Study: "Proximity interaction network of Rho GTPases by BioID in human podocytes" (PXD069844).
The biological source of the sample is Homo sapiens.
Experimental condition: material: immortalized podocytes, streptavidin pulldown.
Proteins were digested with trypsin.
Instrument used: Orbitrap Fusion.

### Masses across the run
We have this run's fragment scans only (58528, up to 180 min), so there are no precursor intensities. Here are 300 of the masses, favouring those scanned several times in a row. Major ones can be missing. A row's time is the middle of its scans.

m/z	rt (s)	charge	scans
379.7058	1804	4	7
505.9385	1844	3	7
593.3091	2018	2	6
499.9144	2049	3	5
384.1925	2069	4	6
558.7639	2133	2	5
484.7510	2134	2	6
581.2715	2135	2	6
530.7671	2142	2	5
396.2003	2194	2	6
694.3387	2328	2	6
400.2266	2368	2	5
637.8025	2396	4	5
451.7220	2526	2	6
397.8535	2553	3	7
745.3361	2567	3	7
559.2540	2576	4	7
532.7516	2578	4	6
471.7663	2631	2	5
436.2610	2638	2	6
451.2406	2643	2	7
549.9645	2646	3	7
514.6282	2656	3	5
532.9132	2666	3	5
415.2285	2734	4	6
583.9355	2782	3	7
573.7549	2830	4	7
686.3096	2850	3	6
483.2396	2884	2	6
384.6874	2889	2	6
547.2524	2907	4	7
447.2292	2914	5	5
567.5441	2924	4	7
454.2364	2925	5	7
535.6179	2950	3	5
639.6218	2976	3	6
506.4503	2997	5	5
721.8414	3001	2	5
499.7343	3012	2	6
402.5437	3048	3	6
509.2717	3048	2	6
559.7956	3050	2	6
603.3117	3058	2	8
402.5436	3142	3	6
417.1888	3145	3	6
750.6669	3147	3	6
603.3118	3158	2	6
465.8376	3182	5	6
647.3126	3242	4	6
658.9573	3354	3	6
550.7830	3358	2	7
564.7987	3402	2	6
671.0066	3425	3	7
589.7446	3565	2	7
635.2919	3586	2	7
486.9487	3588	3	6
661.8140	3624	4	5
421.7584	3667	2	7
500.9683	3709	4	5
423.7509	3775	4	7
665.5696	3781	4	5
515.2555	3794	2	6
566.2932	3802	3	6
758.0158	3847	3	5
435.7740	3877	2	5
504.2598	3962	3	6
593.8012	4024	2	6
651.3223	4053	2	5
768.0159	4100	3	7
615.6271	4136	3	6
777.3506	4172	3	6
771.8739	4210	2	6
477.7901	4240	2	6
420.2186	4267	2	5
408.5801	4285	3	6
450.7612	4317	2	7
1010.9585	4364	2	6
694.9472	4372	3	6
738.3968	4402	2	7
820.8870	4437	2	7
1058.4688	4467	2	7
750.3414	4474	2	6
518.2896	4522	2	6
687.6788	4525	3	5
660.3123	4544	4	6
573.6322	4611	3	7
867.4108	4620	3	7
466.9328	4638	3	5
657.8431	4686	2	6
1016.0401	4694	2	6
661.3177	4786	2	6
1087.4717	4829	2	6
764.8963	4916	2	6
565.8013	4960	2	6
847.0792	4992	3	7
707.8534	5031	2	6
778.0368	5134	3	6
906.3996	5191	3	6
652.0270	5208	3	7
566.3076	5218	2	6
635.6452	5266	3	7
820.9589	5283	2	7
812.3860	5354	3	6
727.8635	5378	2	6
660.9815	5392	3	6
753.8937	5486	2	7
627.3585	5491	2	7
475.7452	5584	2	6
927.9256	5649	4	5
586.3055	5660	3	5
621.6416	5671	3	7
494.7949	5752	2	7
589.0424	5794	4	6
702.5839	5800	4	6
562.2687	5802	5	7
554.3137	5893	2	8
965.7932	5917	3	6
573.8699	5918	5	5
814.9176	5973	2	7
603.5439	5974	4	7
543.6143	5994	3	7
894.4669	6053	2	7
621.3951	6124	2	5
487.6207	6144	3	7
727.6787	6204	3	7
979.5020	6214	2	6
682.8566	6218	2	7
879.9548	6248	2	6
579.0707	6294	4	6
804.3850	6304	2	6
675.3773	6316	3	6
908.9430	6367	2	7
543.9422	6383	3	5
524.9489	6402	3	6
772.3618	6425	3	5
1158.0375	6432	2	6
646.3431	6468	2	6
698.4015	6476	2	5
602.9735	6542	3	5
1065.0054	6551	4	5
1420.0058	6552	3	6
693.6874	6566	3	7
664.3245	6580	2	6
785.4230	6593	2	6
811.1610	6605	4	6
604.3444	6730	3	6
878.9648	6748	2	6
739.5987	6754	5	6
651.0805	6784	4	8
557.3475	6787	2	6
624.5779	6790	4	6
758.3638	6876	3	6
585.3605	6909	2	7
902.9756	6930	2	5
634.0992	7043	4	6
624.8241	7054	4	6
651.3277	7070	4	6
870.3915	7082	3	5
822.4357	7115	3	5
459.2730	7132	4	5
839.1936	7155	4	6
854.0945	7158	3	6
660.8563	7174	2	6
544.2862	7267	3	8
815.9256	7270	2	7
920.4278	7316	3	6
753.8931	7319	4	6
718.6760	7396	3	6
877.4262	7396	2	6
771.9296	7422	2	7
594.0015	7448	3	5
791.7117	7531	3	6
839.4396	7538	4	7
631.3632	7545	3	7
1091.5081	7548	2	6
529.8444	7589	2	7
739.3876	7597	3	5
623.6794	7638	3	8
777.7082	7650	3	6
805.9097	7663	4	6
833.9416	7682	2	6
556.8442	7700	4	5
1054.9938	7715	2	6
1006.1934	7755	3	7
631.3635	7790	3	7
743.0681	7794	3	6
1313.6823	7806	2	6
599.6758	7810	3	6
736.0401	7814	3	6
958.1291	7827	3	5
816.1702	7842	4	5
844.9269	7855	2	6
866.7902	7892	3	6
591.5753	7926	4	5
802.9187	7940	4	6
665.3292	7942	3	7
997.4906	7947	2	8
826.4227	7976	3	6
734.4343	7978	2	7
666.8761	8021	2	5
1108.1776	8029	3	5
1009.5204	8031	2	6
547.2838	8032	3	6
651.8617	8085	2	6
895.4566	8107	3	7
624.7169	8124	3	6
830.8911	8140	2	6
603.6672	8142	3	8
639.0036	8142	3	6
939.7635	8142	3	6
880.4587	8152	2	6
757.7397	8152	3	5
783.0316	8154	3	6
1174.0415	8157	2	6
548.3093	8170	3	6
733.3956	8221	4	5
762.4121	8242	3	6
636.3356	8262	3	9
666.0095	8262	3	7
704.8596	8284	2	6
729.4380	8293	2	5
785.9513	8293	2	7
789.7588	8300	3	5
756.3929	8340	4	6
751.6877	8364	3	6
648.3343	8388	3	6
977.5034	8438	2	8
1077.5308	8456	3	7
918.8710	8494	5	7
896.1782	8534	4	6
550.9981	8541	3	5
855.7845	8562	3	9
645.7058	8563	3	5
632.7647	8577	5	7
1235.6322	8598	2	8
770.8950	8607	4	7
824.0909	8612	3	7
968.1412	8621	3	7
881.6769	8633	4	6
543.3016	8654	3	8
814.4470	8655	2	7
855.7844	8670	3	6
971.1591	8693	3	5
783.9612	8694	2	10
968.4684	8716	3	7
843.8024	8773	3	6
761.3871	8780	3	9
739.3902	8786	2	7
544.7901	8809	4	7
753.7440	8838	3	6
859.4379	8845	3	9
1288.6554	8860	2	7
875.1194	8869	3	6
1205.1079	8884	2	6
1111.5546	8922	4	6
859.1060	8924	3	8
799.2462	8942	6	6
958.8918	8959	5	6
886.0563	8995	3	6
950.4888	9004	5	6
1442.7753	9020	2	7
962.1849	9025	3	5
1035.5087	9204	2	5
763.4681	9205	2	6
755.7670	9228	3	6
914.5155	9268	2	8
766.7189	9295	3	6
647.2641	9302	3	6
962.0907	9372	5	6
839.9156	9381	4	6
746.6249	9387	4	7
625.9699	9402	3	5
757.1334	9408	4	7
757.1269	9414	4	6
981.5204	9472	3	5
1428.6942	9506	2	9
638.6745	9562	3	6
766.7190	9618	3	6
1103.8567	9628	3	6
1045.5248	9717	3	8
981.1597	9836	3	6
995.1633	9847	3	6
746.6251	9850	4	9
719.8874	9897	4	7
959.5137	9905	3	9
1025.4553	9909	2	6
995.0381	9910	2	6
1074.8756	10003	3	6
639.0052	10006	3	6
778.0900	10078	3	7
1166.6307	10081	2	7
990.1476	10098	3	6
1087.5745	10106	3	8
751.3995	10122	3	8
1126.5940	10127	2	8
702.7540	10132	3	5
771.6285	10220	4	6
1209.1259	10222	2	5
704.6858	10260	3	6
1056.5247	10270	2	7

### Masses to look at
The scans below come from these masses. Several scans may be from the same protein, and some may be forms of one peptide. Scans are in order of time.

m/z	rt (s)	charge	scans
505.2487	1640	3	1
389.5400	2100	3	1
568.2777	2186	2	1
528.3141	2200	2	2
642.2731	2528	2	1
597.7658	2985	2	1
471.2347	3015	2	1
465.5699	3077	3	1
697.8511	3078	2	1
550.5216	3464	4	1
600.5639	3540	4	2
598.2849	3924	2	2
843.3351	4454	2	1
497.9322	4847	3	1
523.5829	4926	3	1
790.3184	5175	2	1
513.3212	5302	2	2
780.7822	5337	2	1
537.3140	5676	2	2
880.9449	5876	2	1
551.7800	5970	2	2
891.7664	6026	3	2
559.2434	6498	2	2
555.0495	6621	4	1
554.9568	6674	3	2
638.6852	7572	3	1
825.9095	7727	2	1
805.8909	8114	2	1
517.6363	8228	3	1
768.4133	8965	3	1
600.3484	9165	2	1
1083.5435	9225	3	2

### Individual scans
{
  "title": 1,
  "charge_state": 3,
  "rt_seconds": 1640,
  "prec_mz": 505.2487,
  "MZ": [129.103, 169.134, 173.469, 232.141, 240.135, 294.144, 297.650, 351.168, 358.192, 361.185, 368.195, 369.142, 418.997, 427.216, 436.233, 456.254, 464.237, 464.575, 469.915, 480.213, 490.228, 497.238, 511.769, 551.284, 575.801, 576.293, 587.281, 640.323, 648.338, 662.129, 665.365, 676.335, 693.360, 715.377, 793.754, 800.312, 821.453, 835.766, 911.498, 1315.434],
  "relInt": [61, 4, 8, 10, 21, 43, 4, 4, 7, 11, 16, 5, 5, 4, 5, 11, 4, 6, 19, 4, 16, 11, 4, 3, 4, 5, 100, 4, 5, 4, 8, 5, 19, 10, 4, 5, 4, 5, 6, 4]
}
Fragment matches: -
Candidate: unknown

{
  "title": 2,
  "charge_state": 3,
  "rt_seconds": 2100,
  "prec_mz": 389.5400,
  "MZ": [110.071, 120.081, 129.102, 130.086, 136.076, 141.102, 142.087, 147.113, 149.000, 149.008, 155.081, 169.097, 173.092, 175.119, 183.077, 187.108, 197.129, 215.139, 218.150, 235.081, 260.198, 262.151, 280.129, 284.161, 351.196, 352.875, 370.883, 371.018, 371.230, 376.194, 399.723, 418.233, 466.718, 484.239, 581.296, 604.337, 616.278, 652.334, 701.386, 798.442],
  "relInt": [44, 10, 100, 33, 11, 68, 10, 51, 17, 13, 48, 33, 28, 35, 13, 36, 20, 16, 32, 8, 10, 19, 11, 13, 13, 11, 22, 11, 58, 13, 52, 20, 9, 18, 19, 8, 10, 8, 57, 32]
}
Fragment matches:
y1 147.11
y2 218.15
y4 418.23
y5 604.34
y6 701.39
y6++ 351.20
y7 798.44
y7++ 399.72
y1-H2O 129.10
y1-NH3 130.09
b2-H2O 183.08
b3-H2O 280.13
b9-NH3++ 466.72
a2 173.09
int(PK[+58.0055]AE) 484.24
int(PPK[+58.0055]AE) 581.30
int(PPK[+58.0055]AEA) 652.33
Candidate: EAPAPPK[+58.0055]AEAK [0.75]; none of these [0.25]
From: Large ribosomal subunit protein uL23 (RPL23A, P62750), if the peptide is right

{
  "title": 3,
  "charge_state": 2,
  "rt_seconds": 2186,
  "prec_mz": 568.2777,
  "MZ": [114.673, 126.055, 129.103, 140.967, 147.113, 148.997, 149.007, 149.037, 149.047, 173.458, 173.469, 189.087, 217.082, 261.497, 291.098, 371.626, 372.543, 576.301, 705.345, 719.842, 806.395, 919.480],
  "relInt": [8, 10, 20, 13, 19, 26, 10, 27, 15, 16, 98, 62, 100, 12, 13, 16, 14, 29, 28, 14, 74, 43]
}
Fragment matches:
y1 147.11
y5 576.30
y6 705.35
y7 806.40
y8 919.48
b2 217.08
y1-H2O 129.10
a2 189.09
Candidate: SELTETQAEK [0.99]
From: Golgi-associated PDZ and coiled-coil motif-containing protein (GOPC, Q9HD26)

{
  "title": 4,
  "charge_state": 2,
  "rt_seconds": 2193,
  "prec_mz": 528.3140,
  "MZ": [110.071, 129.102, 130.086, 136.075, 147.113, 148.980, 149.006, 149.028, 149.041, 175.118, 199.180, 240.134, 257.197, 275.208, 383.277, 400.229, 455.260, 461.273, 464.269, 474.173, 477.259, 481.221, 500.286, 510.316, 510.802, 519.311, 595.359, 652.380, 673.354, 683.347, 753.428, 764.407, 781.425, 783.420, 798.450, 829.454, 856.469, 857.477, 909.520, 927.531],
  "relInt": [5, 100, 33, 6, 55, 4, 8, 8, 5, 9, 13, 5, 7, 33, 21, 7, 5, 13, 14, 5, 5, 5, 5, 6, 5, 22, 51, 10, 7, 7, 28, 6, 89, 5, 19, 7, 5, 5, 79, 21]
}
Fragment matches:
y1 147.11
y2 275.21
y4 461.27
y6 673.35
y7 829.45
b3 383.28
b5 595.36
b6 652.38
b7 781.43
b8 909.52
b8++ 455.26
y1-H2O 129.10
y1-NH3 130.09
y2-H2O 257.20
a2 199.18
a7 753.43
parent-H2O++ 519.31
Candidate: LIRPDGEKK [0.99]
From: Large ribosomal subunit protein uL23 (RPL23A, P62750)

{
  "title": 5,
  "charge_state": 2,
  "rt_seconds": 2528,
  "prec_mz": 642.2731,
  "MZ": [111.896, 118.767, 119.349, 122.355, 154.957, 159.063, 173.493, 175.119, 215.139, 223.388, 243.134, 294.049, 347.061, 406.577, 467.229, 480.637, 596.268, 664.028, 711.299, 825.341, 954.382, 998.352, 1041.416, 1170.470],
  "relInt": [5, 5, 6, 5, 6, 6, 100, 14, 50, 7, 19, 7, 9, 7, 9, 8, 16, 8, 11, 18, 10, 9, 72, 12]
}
Fragment matches:
y1 175.12
y3 467.23
y4 596.27
y5 711.30
y6 825.34
y7 954.38
y8 1041.42
y9 1170.47
b2 243.13
a2 215.14
Candidate: LESENDEYER [0.99]
From: Pre-mRNA-processing factor 6 (PRPF6, O94906)

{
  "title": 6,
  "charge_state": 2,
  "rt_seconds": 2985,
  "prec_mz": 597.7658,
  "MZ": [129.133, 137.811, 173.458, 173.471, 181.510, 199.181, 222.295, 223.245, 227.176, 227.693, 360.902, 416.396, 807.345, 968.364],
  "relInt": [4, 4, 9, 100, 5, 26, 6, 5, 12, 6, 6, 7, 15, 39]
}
Fragment matches:
y7 807.35
y8 968.36
b2 227.18
a2 199.18
Candidate: IIC[+58.0055]AQQC[+58.0055]SGR [0.60]; none of these [0.40]
From: Epidermal growth factor receptor (EGFR, P00533), if the peptide is right

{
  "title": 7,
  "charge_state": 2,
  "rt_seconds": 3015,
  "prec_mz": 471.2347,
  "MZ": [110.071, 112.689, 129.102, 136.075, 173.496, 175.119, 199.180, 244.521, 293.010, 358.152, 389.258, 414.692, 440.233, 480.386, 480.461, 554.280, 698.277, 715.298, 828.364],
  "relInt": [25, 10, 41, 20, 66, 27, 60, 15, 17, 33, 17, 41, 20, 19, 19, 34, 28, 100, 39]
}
Fragment matches:
y1 175.12
y3 440.23
y4 554.28
y5 715.30
y5++ 358.15
y6 828.36
y6++ 414.69
y5-NH3 698.28
a2 199.18
imm. H 110.07
Candidate: ILC[+58.0055]NHQR [0.99]
From: DNA topoisomerase 1 (TOP1, P11387) (or a close relative)

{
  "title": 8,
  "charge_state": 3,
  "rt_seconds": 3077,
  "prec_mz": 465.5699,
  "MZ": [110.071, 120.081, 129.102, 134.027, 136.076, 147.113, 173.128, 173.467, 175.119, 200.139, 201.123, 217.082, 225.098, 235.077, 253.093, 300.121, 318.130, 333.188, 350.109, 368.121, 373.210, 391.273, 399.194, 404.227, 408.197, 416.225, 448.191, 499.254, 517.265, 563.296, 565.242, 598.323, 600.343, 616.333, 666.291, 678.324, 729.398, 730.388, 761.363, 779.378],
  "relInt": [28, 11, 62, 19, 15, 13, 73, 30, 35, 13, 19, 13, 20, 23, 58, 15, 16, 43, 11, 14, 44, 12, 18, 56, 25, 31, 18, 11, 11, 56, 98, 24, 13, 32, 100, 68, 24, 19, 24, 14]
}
Fragment matches:
y1 175.12
y3 333.19
y4 404.23
y5 565.24
y6 666.29
y7 779.38
b2 200.14
b5 517.27
b6 616.33
y7-H2O 761.36
b4-NH3 399.19
b5-H2O 499.25
b6-H2O 598.32
int(SET-H2O) 300.12
int(SET) 318.13
Candidate: AKSETVLTC[+58.0055]ATGR [0.99]
From: Integrin alpha-3 (ITGA3, P26006)

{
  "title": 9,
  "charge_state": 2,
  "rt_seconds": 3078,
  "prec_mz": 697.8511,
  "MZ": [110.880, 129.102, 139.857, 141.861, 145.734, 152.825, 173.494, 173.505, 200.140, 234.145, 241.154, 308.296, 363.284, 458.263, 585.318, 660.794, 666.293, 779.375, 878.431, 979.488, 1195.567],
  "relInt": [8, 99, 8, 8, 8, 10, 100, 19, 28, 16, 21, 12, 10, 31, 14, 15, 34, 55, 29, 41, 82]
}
The same neutral mass as scan 8, at another charge and at about the same time. Recurring here: scan 8's b2, y6 and y7.
Fragment matches:
y6 666.29
y7 779.38
y8 878.43
y9 979.49
y11 1195.57
b2 200.14
Candidate: AKSETVLTC[+58.0055]ATGR [0.90]
From: Integrin alpha-3 (ITGA3, P26006)

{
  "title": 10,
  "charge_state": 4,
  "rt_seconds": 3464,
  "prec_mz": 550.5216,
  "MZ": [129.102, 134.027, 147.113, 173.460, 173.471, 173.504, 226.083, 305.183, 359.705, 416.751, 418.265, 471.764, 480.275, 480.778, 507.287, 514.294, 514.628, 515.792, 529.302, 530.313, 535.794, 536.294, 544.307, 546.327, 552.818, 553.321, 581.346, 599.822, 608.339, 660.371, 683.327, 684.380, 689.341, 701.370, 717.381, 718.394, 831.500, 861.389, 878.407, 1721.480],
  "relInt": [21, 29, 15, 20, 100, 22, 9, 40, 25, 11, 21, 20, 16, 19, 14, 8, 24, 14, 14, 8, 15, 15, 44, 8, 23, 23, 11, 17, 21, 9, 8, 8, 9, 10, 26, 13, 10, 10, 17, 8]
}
Fragment matches:
y1 147.11
y3 305.18
y4 418.27
y5 546.33
y6 660.37
y8 878.41
y1-H2O 129.10
y5-NH3 529.30
y8-NH3 861.39
Candidate: [+42.0106]-M[+15.9949]REIVHIQAGQC[+58.0055]GNQIGTK [0.90]
From: Tubulin beta-6 chain (TUBB6, Q9BUF5)

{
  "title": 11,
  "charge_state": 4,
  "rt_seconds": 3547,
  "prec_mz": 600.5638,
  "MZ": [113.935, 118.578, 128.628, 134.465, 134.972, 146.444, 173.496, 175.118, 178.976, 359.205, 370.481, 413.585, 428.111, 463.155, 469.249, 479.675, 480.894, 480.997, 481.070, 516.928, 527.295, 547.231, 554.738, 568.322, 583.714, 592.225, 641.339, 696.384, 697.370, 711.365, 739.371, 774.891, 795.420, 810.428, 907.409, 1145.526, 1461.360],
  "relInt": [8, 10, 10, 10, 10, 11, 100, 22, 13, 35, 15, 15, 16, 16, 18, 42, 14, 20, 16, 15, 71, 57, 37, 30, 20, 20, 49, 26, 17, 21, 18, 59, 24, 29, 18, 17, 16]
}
Fragment matches:
y1 175.12
y3 359.21
y5 527.30
y6 641.34
y14++ 795.42
b5 469.25
b6 568.32
b7 696.38
b8 810.43
b14++ 774.89
b14+++ 516.93
b2-H2O++ 118.58
Candidate: RPAGSVQNPVYHNQPLNPAPSR [0.90]
From: Epidermal growth factor receptor (EGFR, P00533)

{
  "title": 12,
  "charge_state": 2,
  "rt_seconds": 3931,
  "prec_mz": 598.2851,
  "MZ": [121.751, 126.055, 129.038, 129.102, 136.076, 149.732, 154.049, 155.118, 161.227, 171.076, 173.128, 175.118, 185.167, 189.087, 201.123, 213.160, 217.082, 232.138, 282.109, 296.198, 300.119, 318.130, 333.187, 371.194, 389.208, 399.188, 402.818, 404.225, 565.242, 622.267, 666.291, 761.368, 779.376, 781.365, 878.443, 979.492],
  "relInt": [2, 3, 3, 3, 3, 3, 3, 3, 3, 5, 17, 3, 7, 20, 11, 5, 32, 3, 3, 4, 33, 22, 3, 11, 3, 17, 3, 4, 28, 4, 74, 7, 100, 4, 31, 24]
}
Compared with scan 9, the neutral mass is about 199.13 Da lighter. Shared peaks include scan 9's y6, y7, y8 and y9.
Fragment matches:
y1 175.12
y2 232.14
y3 333.19
y4 404.23
y5 565.24
y6 666.29
y7 779.38
y8 878.44
y9 979.49
b2 217.08
b3 318.13
y7-H2O 761.37
b3-H2O 300.12
b4-H2O 399.19
a2 189.09
int(TV-CO) 173.13
int(VL-CO) 185.17
int(TV) 201.12
int(VL) 213.16
Candidate: SETVLTC[+58.0055]ATGR [0.99]
From: Integrin alpha-3 (ITGA3, P26006)

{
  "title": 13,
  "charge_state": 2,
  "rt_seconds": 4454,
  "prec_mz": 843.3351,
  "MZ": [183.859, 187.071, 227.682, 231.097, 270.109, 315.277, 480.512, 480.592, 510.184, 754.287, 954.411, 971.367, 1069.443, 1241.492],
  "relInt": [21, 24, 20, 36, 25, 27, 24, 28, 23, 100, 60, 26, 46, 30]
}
Fragment matches:
y6 754.29
y8 954.41
y9 1069.44
y11 1241.49
a2 231.10
int(EG) 187.07
Candidate: EEGETADTVGC[+58.0055]C[+58.0055]SLR [0.90]
From: DNA topoisomerase 1 (TOP1, P11387)

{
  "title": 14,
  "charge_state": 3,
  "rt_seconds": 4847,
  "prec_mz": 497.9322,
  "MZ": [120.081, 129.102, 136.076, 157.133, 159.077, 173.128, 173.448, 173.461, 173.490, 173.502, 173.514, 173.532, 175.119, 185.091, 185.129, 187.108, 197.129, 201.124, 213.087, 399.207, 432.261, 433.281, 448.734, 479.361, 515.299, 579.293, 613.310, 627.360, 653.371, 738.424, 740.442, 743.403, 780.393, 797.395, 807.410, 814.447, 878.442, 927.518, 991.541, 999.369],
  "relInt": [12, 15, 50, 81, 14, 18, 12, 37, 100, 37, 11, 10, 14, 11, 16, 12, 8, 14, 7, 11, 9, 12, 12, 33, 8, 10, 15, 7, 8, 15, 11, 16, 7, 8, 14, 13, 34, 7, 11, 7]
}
Fragment matches:
y1 175.12
y3 432.26
y4 579.29
y6 807.41
y7 878.44
y8 991.54
b2 185.13
y4-CH4SO 515.30
y6-CH4SO 743.40
y7-CH4SO 814.45
a2 157.13
Candidate: AITGASLADIM[+15.9949]AK[+58.0055]R [0.75]; none of these [0.25]
From: Large ribosomal subunit protein eL24 (RPL24, P83731), if the peptide is right

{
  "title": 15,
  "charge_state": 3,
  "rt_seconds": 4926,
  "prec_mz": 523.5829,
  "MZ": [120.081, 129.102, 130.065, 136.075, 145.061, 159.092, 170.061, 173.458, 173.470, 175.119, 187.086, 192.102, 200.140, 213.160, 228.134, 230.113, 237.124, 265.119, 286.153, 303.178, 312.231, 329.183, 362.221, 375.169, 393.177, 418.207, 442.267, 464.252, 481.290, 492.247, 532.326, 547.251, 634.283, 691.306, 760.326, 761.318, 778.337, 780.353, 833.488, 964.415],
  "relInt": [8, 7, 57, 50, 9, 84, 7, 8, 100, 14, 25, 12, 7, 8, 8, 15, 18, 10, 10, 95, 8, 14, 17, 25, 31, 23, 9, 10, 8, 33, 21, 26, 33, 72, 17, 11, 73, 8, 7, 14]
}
Fragment matches:
y1 175.12
y2 303.18
y3 418.21
y4 547.25
y5 634.28
y6 691.31
y7 778.34
y8 964.42
b2 265.12
b3 393.18
b4 492.25
y2-NH3 286.15
y7-H2O 760.33
y7-NH3 761.32
b3-H2O 375.17
a2 237.12
a4 464.25
int(SG) 145.06
int(QV-CO) 200.14
int(VL) 213.16
int(QV) 228.13
int(TQ) 230.11
int(TQV) 329.18
int(TQVL) 442.27
imm. Y 136.08
imm. W 159.09
Candidate: YTQVLWSGSEDQR [0.99]
From: Integrin alpha-3 (ITGA3, P26006)

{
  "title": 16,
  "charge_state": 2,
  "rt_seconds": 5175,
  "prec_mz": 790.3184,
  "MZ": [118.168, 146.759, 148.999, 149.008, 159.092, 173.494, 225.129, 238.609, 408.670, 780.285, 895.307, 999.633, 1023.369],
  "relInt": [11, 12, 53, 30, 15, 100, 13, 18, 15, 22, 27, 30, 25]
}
Fragment matches:
y6 780.29
y7 895.31
y8 1023.37
imm. W 159.09
Candidate: EQWIQDAEEC[+58.0055]DR [0.90]
From: Pre-mRNA-processing factor 6 (PRPF6, O94906)

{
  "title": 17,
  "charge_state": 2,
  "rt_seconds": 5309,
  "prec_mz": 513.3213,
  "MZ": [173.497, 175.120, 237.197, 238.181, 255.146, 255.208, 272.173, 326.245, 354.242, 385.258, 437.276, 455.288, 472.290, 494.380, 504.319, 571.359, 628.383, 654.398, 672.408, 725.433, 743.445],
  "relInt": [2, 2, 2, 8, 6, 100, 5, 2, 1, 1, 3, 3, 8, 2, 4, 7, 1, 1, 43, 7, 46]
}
Fragment matches:
y1 175.12
y2 272.17
y4 472.29
y5 571.36
b4 455.29
y2-NH3 255.15
b4-H2O 437.28
parent-H2O++ 504.32
Candidate: DLLLVLSPR [0.80]; none of these [0.20]
From: Clathrin heavy chain 2 (CLTCL1, P53675), if the peptide is right

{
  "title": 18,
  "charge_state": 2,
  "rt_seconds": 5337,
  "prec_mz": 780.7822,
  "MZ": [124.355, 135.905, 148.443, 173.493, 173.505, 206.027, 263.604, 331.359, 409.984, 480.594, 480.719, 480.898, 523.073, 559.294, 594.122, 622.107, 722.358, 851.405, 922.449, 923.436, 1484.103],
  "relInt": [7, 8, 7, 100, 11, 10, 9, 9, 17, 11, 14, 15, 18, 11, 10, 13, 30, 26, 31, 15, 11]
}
Fragment matches: -
Candidate: no confident match

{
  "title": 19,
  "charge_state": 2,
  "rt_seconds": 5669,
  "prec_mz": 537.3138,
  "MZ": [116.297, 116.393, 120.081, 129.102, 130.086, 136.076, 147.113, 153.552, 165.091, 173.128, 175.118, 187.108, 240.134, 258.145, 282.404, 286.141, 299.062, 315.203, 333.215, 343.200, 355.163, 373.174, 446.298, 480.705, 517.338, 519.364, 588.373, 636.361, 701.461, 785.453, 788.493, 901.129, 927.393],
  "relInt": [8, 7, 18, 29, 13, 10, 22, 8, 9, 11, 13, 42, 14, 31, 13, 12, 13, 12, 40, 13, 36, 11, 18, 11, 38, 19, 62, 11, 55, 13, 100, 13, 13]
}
Fragment matches:
y1 147.11
y6 701.46
y7 788.49
b3 286.14
b4 373.17
y1-H2O 129.10
y1-NH3 130.09
b4-H2O 355.16
a3 258.15
Candidate: GLDSQLISLK [0.40]; none of these [0.60]
From: REST corepressor 2 (RCOR2, Q8IZ40), if the peptide is right

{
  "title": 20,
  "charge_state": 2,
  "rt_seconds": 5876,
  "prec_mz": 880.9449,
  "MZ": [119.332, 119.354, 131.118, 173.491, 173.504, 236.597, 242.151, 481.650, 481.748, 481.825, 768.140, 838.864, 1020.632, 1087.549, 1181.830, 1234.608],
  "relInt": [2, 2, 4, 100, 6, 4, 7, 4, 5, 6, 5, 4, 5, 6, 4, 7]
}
Fragment matches:
y10 1087.55
y11 1234.61
b2 242.15
Candidate: IQEGVFDINNEANGIK [0.60]; none of these [0.40]
From: Ras-related protein Rab-2A (RAB2A, P61019), if the peptide is right

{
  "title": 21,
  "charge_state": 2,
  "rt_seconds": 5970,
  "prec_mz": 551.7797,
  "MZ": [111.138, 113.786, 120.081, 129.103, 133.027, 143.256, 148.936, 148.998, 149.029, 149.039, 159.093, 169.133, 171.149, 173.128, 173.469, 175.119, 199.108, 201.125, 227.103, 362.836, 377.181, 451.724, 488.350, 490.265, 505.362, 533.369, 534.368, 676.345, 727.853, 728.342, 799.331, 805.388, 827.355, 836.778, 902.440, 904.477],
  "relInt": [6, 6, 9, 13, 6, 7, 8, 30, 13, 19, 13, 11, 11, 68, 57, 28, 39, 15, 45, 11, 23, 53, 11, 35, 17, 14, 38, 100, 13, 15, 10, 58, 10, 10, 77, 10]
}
Fragment matches:
y1 175.12
y3 377.18
y4 490.27
y5 676.35
y6 805.39
y7 902.44
y7++ 451.72
b2 201.13
a2 173.13
int(PE-CO) 199.11
int(PE) 227.10
imm. W 159.09
Candidate: SLPEWLSDR [0.99]
From: Nucleolar protein 10 (NOL10, Q9BSC4)

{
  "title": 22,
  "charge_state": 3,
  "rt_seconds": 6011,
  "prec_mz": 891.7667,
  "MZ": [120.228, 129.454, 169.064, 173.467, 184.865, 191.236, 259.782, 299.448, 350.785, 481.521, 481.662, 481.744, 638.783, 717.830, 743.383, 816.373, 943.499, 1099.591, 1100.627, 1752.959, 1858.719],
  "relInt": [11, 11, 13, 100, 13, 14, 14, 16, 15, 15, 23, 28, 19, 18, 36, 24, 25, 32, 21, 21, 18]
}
Fragment matches:
y8 743.38
y10 943.50
y12 1099.59
b14++ 816.37
Candidate: NDPGHHIIEDM[+15.9949]WLGVTVASQGPAGR [0.60]; none of these [0.40]
From: Integrin alpha-3 (ITGA3, P26006), if the peptide is right

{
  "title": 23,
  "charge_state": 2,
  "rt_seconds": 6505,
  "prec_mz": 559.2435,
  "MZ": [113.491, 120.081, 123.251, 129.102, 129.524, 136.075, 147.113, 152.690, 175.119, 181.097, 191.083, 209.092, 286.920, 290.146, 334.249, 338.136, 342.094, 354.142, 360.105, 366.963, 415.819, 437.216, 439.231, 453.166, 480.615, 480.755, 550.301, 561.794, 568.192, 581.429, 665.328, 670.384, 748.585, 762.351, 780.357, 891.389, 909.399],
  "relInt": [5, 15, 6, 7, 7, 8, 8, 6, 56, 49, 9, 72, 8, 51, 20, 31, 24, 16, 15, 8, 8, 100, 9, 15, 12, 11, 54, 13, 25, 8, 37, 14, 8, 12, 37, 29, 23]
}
Fragment matches:
y1 175.12
y2 290.15
y3 437.22
y4 550.30
y5 665.33
y6 780.36
y7 909.40
b2 209.09
b3 338.14
b4 453.17
b5 568.19
y6-H2O 762.35
y7-H2O 891.39
b2-H2O 191.08
a2 181.10
int(EDD-H2O) 342.09
int(EDD) 360.11
imm. F 120.08
Candidate: [-17.0265]-QPEDDLFDR [0.99]
From: DNA topoisomerase 1 (TOP1, P11387)

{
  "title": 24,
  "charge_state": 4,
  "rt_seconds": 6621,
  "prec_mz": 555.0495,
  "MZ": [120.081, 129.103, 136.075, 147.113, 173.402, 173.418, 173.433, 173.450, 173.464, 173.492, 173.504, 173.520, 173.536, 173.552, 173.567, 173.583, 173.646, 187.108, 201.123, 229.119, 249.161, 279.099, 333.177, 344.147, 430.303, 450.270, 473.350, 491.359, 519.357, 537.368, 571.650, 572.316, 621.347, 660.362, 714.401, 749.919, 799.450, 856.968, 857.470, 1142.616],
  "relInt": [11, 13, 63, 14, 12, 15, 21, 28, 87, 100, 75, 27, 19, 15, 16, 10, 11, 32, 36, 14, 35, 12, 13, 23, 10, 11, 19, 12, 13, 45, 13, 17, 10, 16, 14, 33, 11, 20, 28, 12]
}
Fragment matches:
y1 147.11
y3 333.18
y10 1142.62
y11++ 621.35
y12++ 714.40
y13++ 749.92
y14++ 799.45
y15++ 856.97
y15+++ 571.65
y1-H2O 129.10
a2 249.16
int(DID) 344.15
imm. Y 136.08
y15++ iso1 857.47
Candidate: LYDIDVAK[+58.0055]VNTLIRPDGEK [0.40]; none of these [0.60]
From: Large ribosomal subunit protein uL23 (RPL23A, P62750), if the peptide is right

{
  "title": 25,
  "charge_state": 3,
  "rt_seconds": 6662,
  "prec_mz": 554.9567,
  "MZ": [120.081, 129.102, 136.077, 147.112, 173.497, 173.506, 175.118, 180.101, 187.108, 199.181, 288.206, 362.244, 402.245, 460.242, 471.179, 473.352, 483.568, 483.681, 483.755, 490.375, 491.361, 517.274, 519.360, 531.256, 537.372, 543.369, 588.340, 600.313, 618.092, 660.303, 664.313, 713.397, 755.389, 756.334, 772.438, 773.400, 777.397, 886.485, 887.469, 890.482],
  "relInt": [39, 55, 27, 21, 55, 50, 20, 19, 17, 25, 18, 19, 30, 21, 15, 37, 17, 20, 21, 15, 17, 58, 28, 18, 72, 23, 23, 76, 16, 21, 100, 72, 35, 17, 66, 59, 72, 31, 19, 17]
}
Fragment matches:
y1 175.12
y2 288.21
y3 402.25
y4 517.27
y5 664.31
y6 777.40
y7 890.48
b4 531.26
b5 660.30
b6 773.40
b7 886.49
y5-CH4SO 600.31
y6-CH4SO 713.40
b6-H2O 755.39
Candidate: C[+58.0055]QKLELLLM[+15.9949]DNLR [0.99]
From: Integrin alpha-3 (ITGA3, P26006)

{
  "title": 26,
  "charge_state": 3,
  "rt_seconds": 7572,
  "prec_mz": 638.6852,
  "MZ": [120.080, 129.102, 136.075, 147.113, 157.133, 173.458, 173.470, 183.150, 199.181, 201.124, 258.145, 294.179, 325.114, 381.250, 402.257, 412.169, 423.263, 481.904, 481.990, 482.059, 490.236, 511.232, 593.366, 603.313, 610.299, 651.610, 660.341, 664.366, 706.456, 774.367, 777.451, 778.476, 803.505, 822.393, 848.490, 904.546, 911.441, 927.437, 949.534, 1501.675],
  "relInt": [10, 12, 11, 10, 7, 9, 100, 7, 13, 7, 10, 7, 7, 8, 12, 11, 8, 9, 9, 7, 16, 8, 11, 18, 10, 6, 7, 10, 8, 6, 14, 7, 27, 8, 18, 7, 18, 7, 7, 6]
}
Fragment matches:
y1 147.11
y3 423.26
y5 593.37
y6 706.46
y7 803.51
y7++ 402.26
y8 904.55
b3 412.17
b4 511.23
b5 610.30
b8 911.44
y1-H2O 129.10
b7-H2O 822.39
int(PLGI) 381.25
imm. Y 136.08
Candidate: C[+58.0055]LHVVTEAVTPLGIYLK [0.99]
From: N-terminal kinase-like protein (SCYL1, Q96KG9)

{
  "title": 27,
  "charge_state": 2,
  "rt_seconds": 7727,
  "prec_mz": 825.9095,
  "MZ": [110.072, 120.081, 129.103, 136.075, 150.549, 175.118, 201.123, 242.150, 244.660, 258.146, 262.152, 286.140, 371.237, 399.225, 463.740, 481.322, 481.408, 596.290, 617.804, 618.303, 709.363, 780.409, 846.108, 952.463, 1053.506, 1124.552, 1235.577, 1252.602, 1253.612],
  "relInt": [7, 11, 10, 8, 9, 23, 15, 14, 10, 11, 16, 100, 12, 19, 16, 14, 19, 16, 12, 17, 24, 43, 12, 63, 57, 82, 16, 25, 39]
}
Fragment matches:
y1 175.12
y4 596.29
y5 709.36
y6 780.41
y8 952.46
y9 1053.51
y10 1124.55
y11 1252.60
b3 286.14
b4 399.23
y11-NH3 1235.58
y11-H2O++ 617.80
a3 258.15
int(IQ) 242.15
imm. F 120.08
y11-H2O++ iso1 618.30
Candidate: ADVIQATGDAIC[+58.0055]IFR [0.99]
From: FACT complex subunit SSRP1 (SSRP1, Q08945)

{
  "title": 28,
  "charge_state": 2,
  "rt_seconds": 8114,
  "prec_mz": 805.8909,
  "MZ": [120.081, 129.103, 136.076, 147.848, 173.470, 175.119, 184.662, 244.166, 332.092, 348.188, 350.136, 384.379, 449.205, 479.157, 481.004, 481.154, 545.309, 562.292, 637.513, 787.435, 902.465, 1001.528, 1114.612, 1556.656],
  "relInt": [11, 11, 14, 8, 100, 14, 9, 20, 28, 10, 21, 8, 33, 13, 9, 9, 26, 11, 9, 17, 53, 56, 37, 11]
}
Fragment matches:
y1 175.12
y5 545.31
y7 787.44
y8 902.47
y9 1001.53
y10 1114.61
b3-H2O 332.09
b4-H2O 479.16
imm. F 120.08
Candidate: C[+58.0055]TSFLVDELGVVDR [0.90]
From: Mitofusin-2 (MFN2, O95140)

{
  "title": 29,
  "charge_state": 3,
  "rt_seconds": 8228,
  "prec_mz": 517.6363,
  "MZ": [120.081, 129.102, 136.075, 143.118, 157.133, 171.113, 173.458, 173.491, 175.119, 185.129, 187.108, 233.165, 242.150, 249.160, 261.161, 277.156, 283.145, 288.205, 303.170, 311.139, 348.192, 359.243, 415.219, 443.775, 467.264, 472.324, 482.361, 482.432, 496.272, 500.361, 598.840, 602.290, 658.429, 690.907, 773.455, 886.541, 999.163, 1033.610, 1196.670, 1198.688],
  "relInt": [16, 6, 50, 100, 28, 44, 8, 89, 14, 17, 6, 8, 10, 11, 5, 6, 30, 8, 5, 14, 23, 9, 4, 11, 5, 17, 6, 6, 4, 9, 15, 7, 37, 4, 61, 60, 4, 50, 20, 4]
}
Fragment matches:
y1 175.12
y2 288.21
y3 359.24
y4 472.32
y5 658.43
y6 773.46
y7 886.54
y7++ 443.78
y8 1033.61
y9 1196.67
y9++ 598.84
y11++ 690.91
b2 171.11
b3 242.15
a2 143.12
int(AL-CO) 157.13
int(AL) 185.13
int(FI-CO) 233.17
int(LY-CO) 249.16
int(FI) 261.16
int(LY) 277.16
int(YF-CO) 283.15
int(YF) 311.14
int(ALY) 348.19
int(IDK[+58.0055]) 415.22
imm. F 120.08
imm. Y 136.08
Candidate: AVALYFIDK[+58.0055]LALR [0.75]; none of these [0.25]
From: DNA topoisomerase 1 (TOP1, P11387) (or a close relative), if the peptide is right

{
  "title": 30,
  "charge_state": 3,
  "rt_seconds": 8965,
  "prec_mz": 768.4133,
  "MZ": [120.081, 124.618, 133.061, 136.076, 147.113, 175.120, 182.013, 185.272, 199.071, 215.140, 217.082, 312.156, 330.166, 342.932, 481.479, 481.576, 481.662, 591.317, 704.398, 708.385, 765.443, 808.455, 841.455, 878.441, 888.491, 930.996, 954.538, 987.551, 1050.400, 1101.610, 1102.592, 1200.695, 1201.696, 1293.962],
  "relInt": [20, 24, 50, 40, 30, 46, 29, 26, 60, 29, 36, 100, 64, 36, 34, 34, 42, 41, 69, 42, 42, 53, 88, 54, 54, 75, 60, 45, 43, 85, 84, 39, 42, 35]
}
Fragment matches:
y1 175.12
y5 591.32
y6 704.40
y7 841.46
y8 954.54
y9 1101.61
y10 1200.70
y12++ 708.39
y14++ 808.46
y17++ 931.00
y18++ 987.55
b2 217.08
b3 330.17
b2-H2O 199.07
b3-H2O 312.16
int(TL) 215.14
imm. F 120.08
y10 iso1 1201.70
Candidate: ESLLSSASLSQVFLHLSTLDR [0.99]
From: Bromodomain adjacent to zinc finger domain protein 1A (BAZ1A, Q9NRL2)

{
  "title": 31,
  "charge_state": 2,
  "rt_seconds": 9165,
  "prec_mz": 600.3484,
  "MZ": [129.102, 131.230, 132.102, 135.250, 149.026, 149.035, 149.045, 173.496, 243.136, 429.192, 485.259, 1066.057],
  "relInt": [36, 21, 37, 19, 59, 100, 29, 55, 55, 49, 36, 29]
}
Fragment matches:
y1 132.10
b2 243.14
b4 485.26
Candidate: ELIEIISGAAAL [0.75]; none of these [0.25]
From: ATP synthase F(1) complex subunit gamma, mitochondrial (ATP5F1C, P36542), if the peptide is right

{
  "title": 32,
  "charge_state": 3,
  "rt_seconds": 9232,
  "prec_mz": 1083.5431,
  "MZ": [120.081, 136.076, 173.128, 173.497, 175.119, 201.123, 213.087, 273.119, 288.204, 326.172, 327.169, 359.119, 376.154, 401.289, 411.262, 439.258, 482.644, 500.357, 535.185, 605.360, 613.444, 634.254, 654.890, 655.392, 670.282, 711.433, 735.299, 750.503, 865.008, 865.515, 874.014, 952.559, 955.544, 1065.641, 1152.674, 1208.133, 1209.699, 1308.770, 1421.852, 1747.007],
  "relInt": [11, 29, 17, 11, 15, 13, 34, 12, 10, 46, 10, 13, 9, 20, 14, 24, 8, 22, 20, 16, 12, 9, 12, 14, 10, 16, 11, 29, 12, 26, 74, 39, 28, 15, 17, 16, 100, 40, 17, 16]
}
Fragment matches:
y1 175.12
y2 288.20
y3 401.29
y4 500.36
y5 613.44
y6 750.50
y7 865.52
y8 952.56
y9 1065.64
y10 1152.67
y11 1209.70
y11++ 605.36
y12 1308.77
y12++ 654.89
y13 1421.85
y13++ 711.43
y16 1747.01
y16++ 874.01
y17++ 955.54
y21++ 1208.13
b2 201.12
b7 735.30
y16-H2O++ 865.01
b4-H2O 327.17
a2 173.13
int(PD) 213.09
int(SGQ) 273.12
int(PDL) 326.17
int(DEN) 359.12
int(YPD) 376.15
int(PDLL) 439.26
imm. F 120.08
imm. Y 136.08
y12++ iso1 655.39
Candidate: SLSGQM[+15.9949]DVDENFYPDLLVGSLSDHIVLLR [0.99]
From: Integrin alpha-3 (ITGA3, P26006)

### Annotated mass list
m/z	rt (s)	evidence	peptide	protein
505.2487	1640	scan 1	unlabelled	-
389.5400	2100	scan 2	EAPAPPK[+58.0055]AEAK (uncertain)	RPL23A, if the peptide is right
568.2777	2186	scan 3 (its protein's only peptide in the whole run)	SELTETQAEK	GOPC (rests on one peptide)
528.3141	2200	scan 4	LIRPDGEKK	RPL23A
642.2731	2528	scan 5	LESENDEYER	PRPF6
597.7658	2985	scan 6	IIC[+58.0055]AQQC[+58.0055]SGR (uncertain)	EGFR, if the peptide is right
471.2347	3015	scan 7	ILC[+58.0055]NHQR	TOP1 (or a close relative)
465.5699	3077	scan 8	AKSETVLTC[+58.0055]ATGR	ITGA3
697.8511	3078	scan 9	AKSETVLTC[+58.0055]ATGR	ITGA3
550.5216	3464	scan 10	[+42.0106]-M[+15.9949]REIVHIQAGQC[+58.0055]GNQIGTK	TUBB6
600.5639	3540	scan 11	RPAGSVQNPVYHNQPLNPAPSR	EGFR
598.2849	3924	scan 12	SETVLTC[+58.0055]ATGR	ITGA3
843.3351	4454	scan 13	EEGETADTVGC[+58.0055]C[+58.0055]SLR	TOP1
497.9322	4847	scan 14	AITGASLADIM[+15.9949]AK[+58.0055]R (uncertain)	RPL24, if the peptide is right
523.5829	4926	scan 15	YTQVLWSGSEDQR	ITGA3
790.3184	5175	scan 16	EQWIQDAEEC[+58.0055]DR	PRPF6
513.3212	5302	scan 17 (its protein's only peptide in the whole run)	DLLLVLSPR (uncertain)	CLTCL1, if the peptide is right (rests on one peptide)
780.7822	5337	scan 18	unlabelled	-
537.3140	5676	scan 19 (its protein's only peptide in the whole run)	GLDSQLISLK (only a guess)	RCOR2, if the peptide is right (rests on one peptide)
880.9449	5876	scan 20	IQEGVFDINNEANGIK (uncertain)	RAB2A, if the peptide is right
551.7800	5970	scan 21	SLPEWLSDR	NOL10
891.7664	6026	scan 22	NDPGHHIIEDM[+15.9949]WLGVTVASQGPAGR (uncertain)	ITGA3, if the peptide is right
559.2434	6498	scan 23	[-17.0265]-QPEDDLFDR	TOP1
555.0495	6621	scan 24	LYDIDVAK[+58.0055]VNTLIRPDGEK (only a guess)	RPL23A, if the peptide is right
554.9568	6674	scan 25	C[+58.0055]QKLELLLM[+15.9949]DNLR	ITGA3
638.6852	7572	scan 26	C[+58.0055]LHVVTEAVTPLGIYLK	SCYL1
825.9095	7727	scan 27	ADVIQATGDAIC[+58.0055]IFR	SSRP1
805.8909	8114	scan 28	C[+58.0055]TSFLVDELGVVDR	MFN2
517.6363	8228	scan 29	AVALYFIDK[+58.0055]LALR (uncertain)	TOP1 (or a close relative), if the peptide is right
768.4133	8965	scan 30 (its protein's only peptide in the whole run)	ESLLSSASLSQVFLHLSTLDR	BAZ1A (rests on one peptide)
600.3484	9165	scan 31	ELIEIISGAAAL (uncertain)	ATP5F1C, if the peptide is right
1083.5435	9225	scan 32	SLSGQM[+15.9949]DVDENFYPDLLVGSLSDHIVLLR	ITGA3

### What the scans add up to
- Scans 5 and 16: 2 peptides of Pre-mRNA-processing factor 6 (PRPF6, O94906). These scans cover residues 504-515 and 651-660 of its 941 residues.
- Scans 7, 13 and 23: 3 peptides of DNA topoisomerase 1 (TOP1, P11387). These scans cover residues 494-508, 559-567 and 628-634 of its 765 residues. 1 of the peptides could also come from a close relative. Scan 29 may belong here too.
- Scans 8, 9, 12, 15, 25 and 32: 5 peptides of Integrin alpha-3 (ITGA3, P26006). These scans cover residues 144-156, 433-461, 550-562 and 896-908 of its 1051 residues. Scan 22 may belong here too.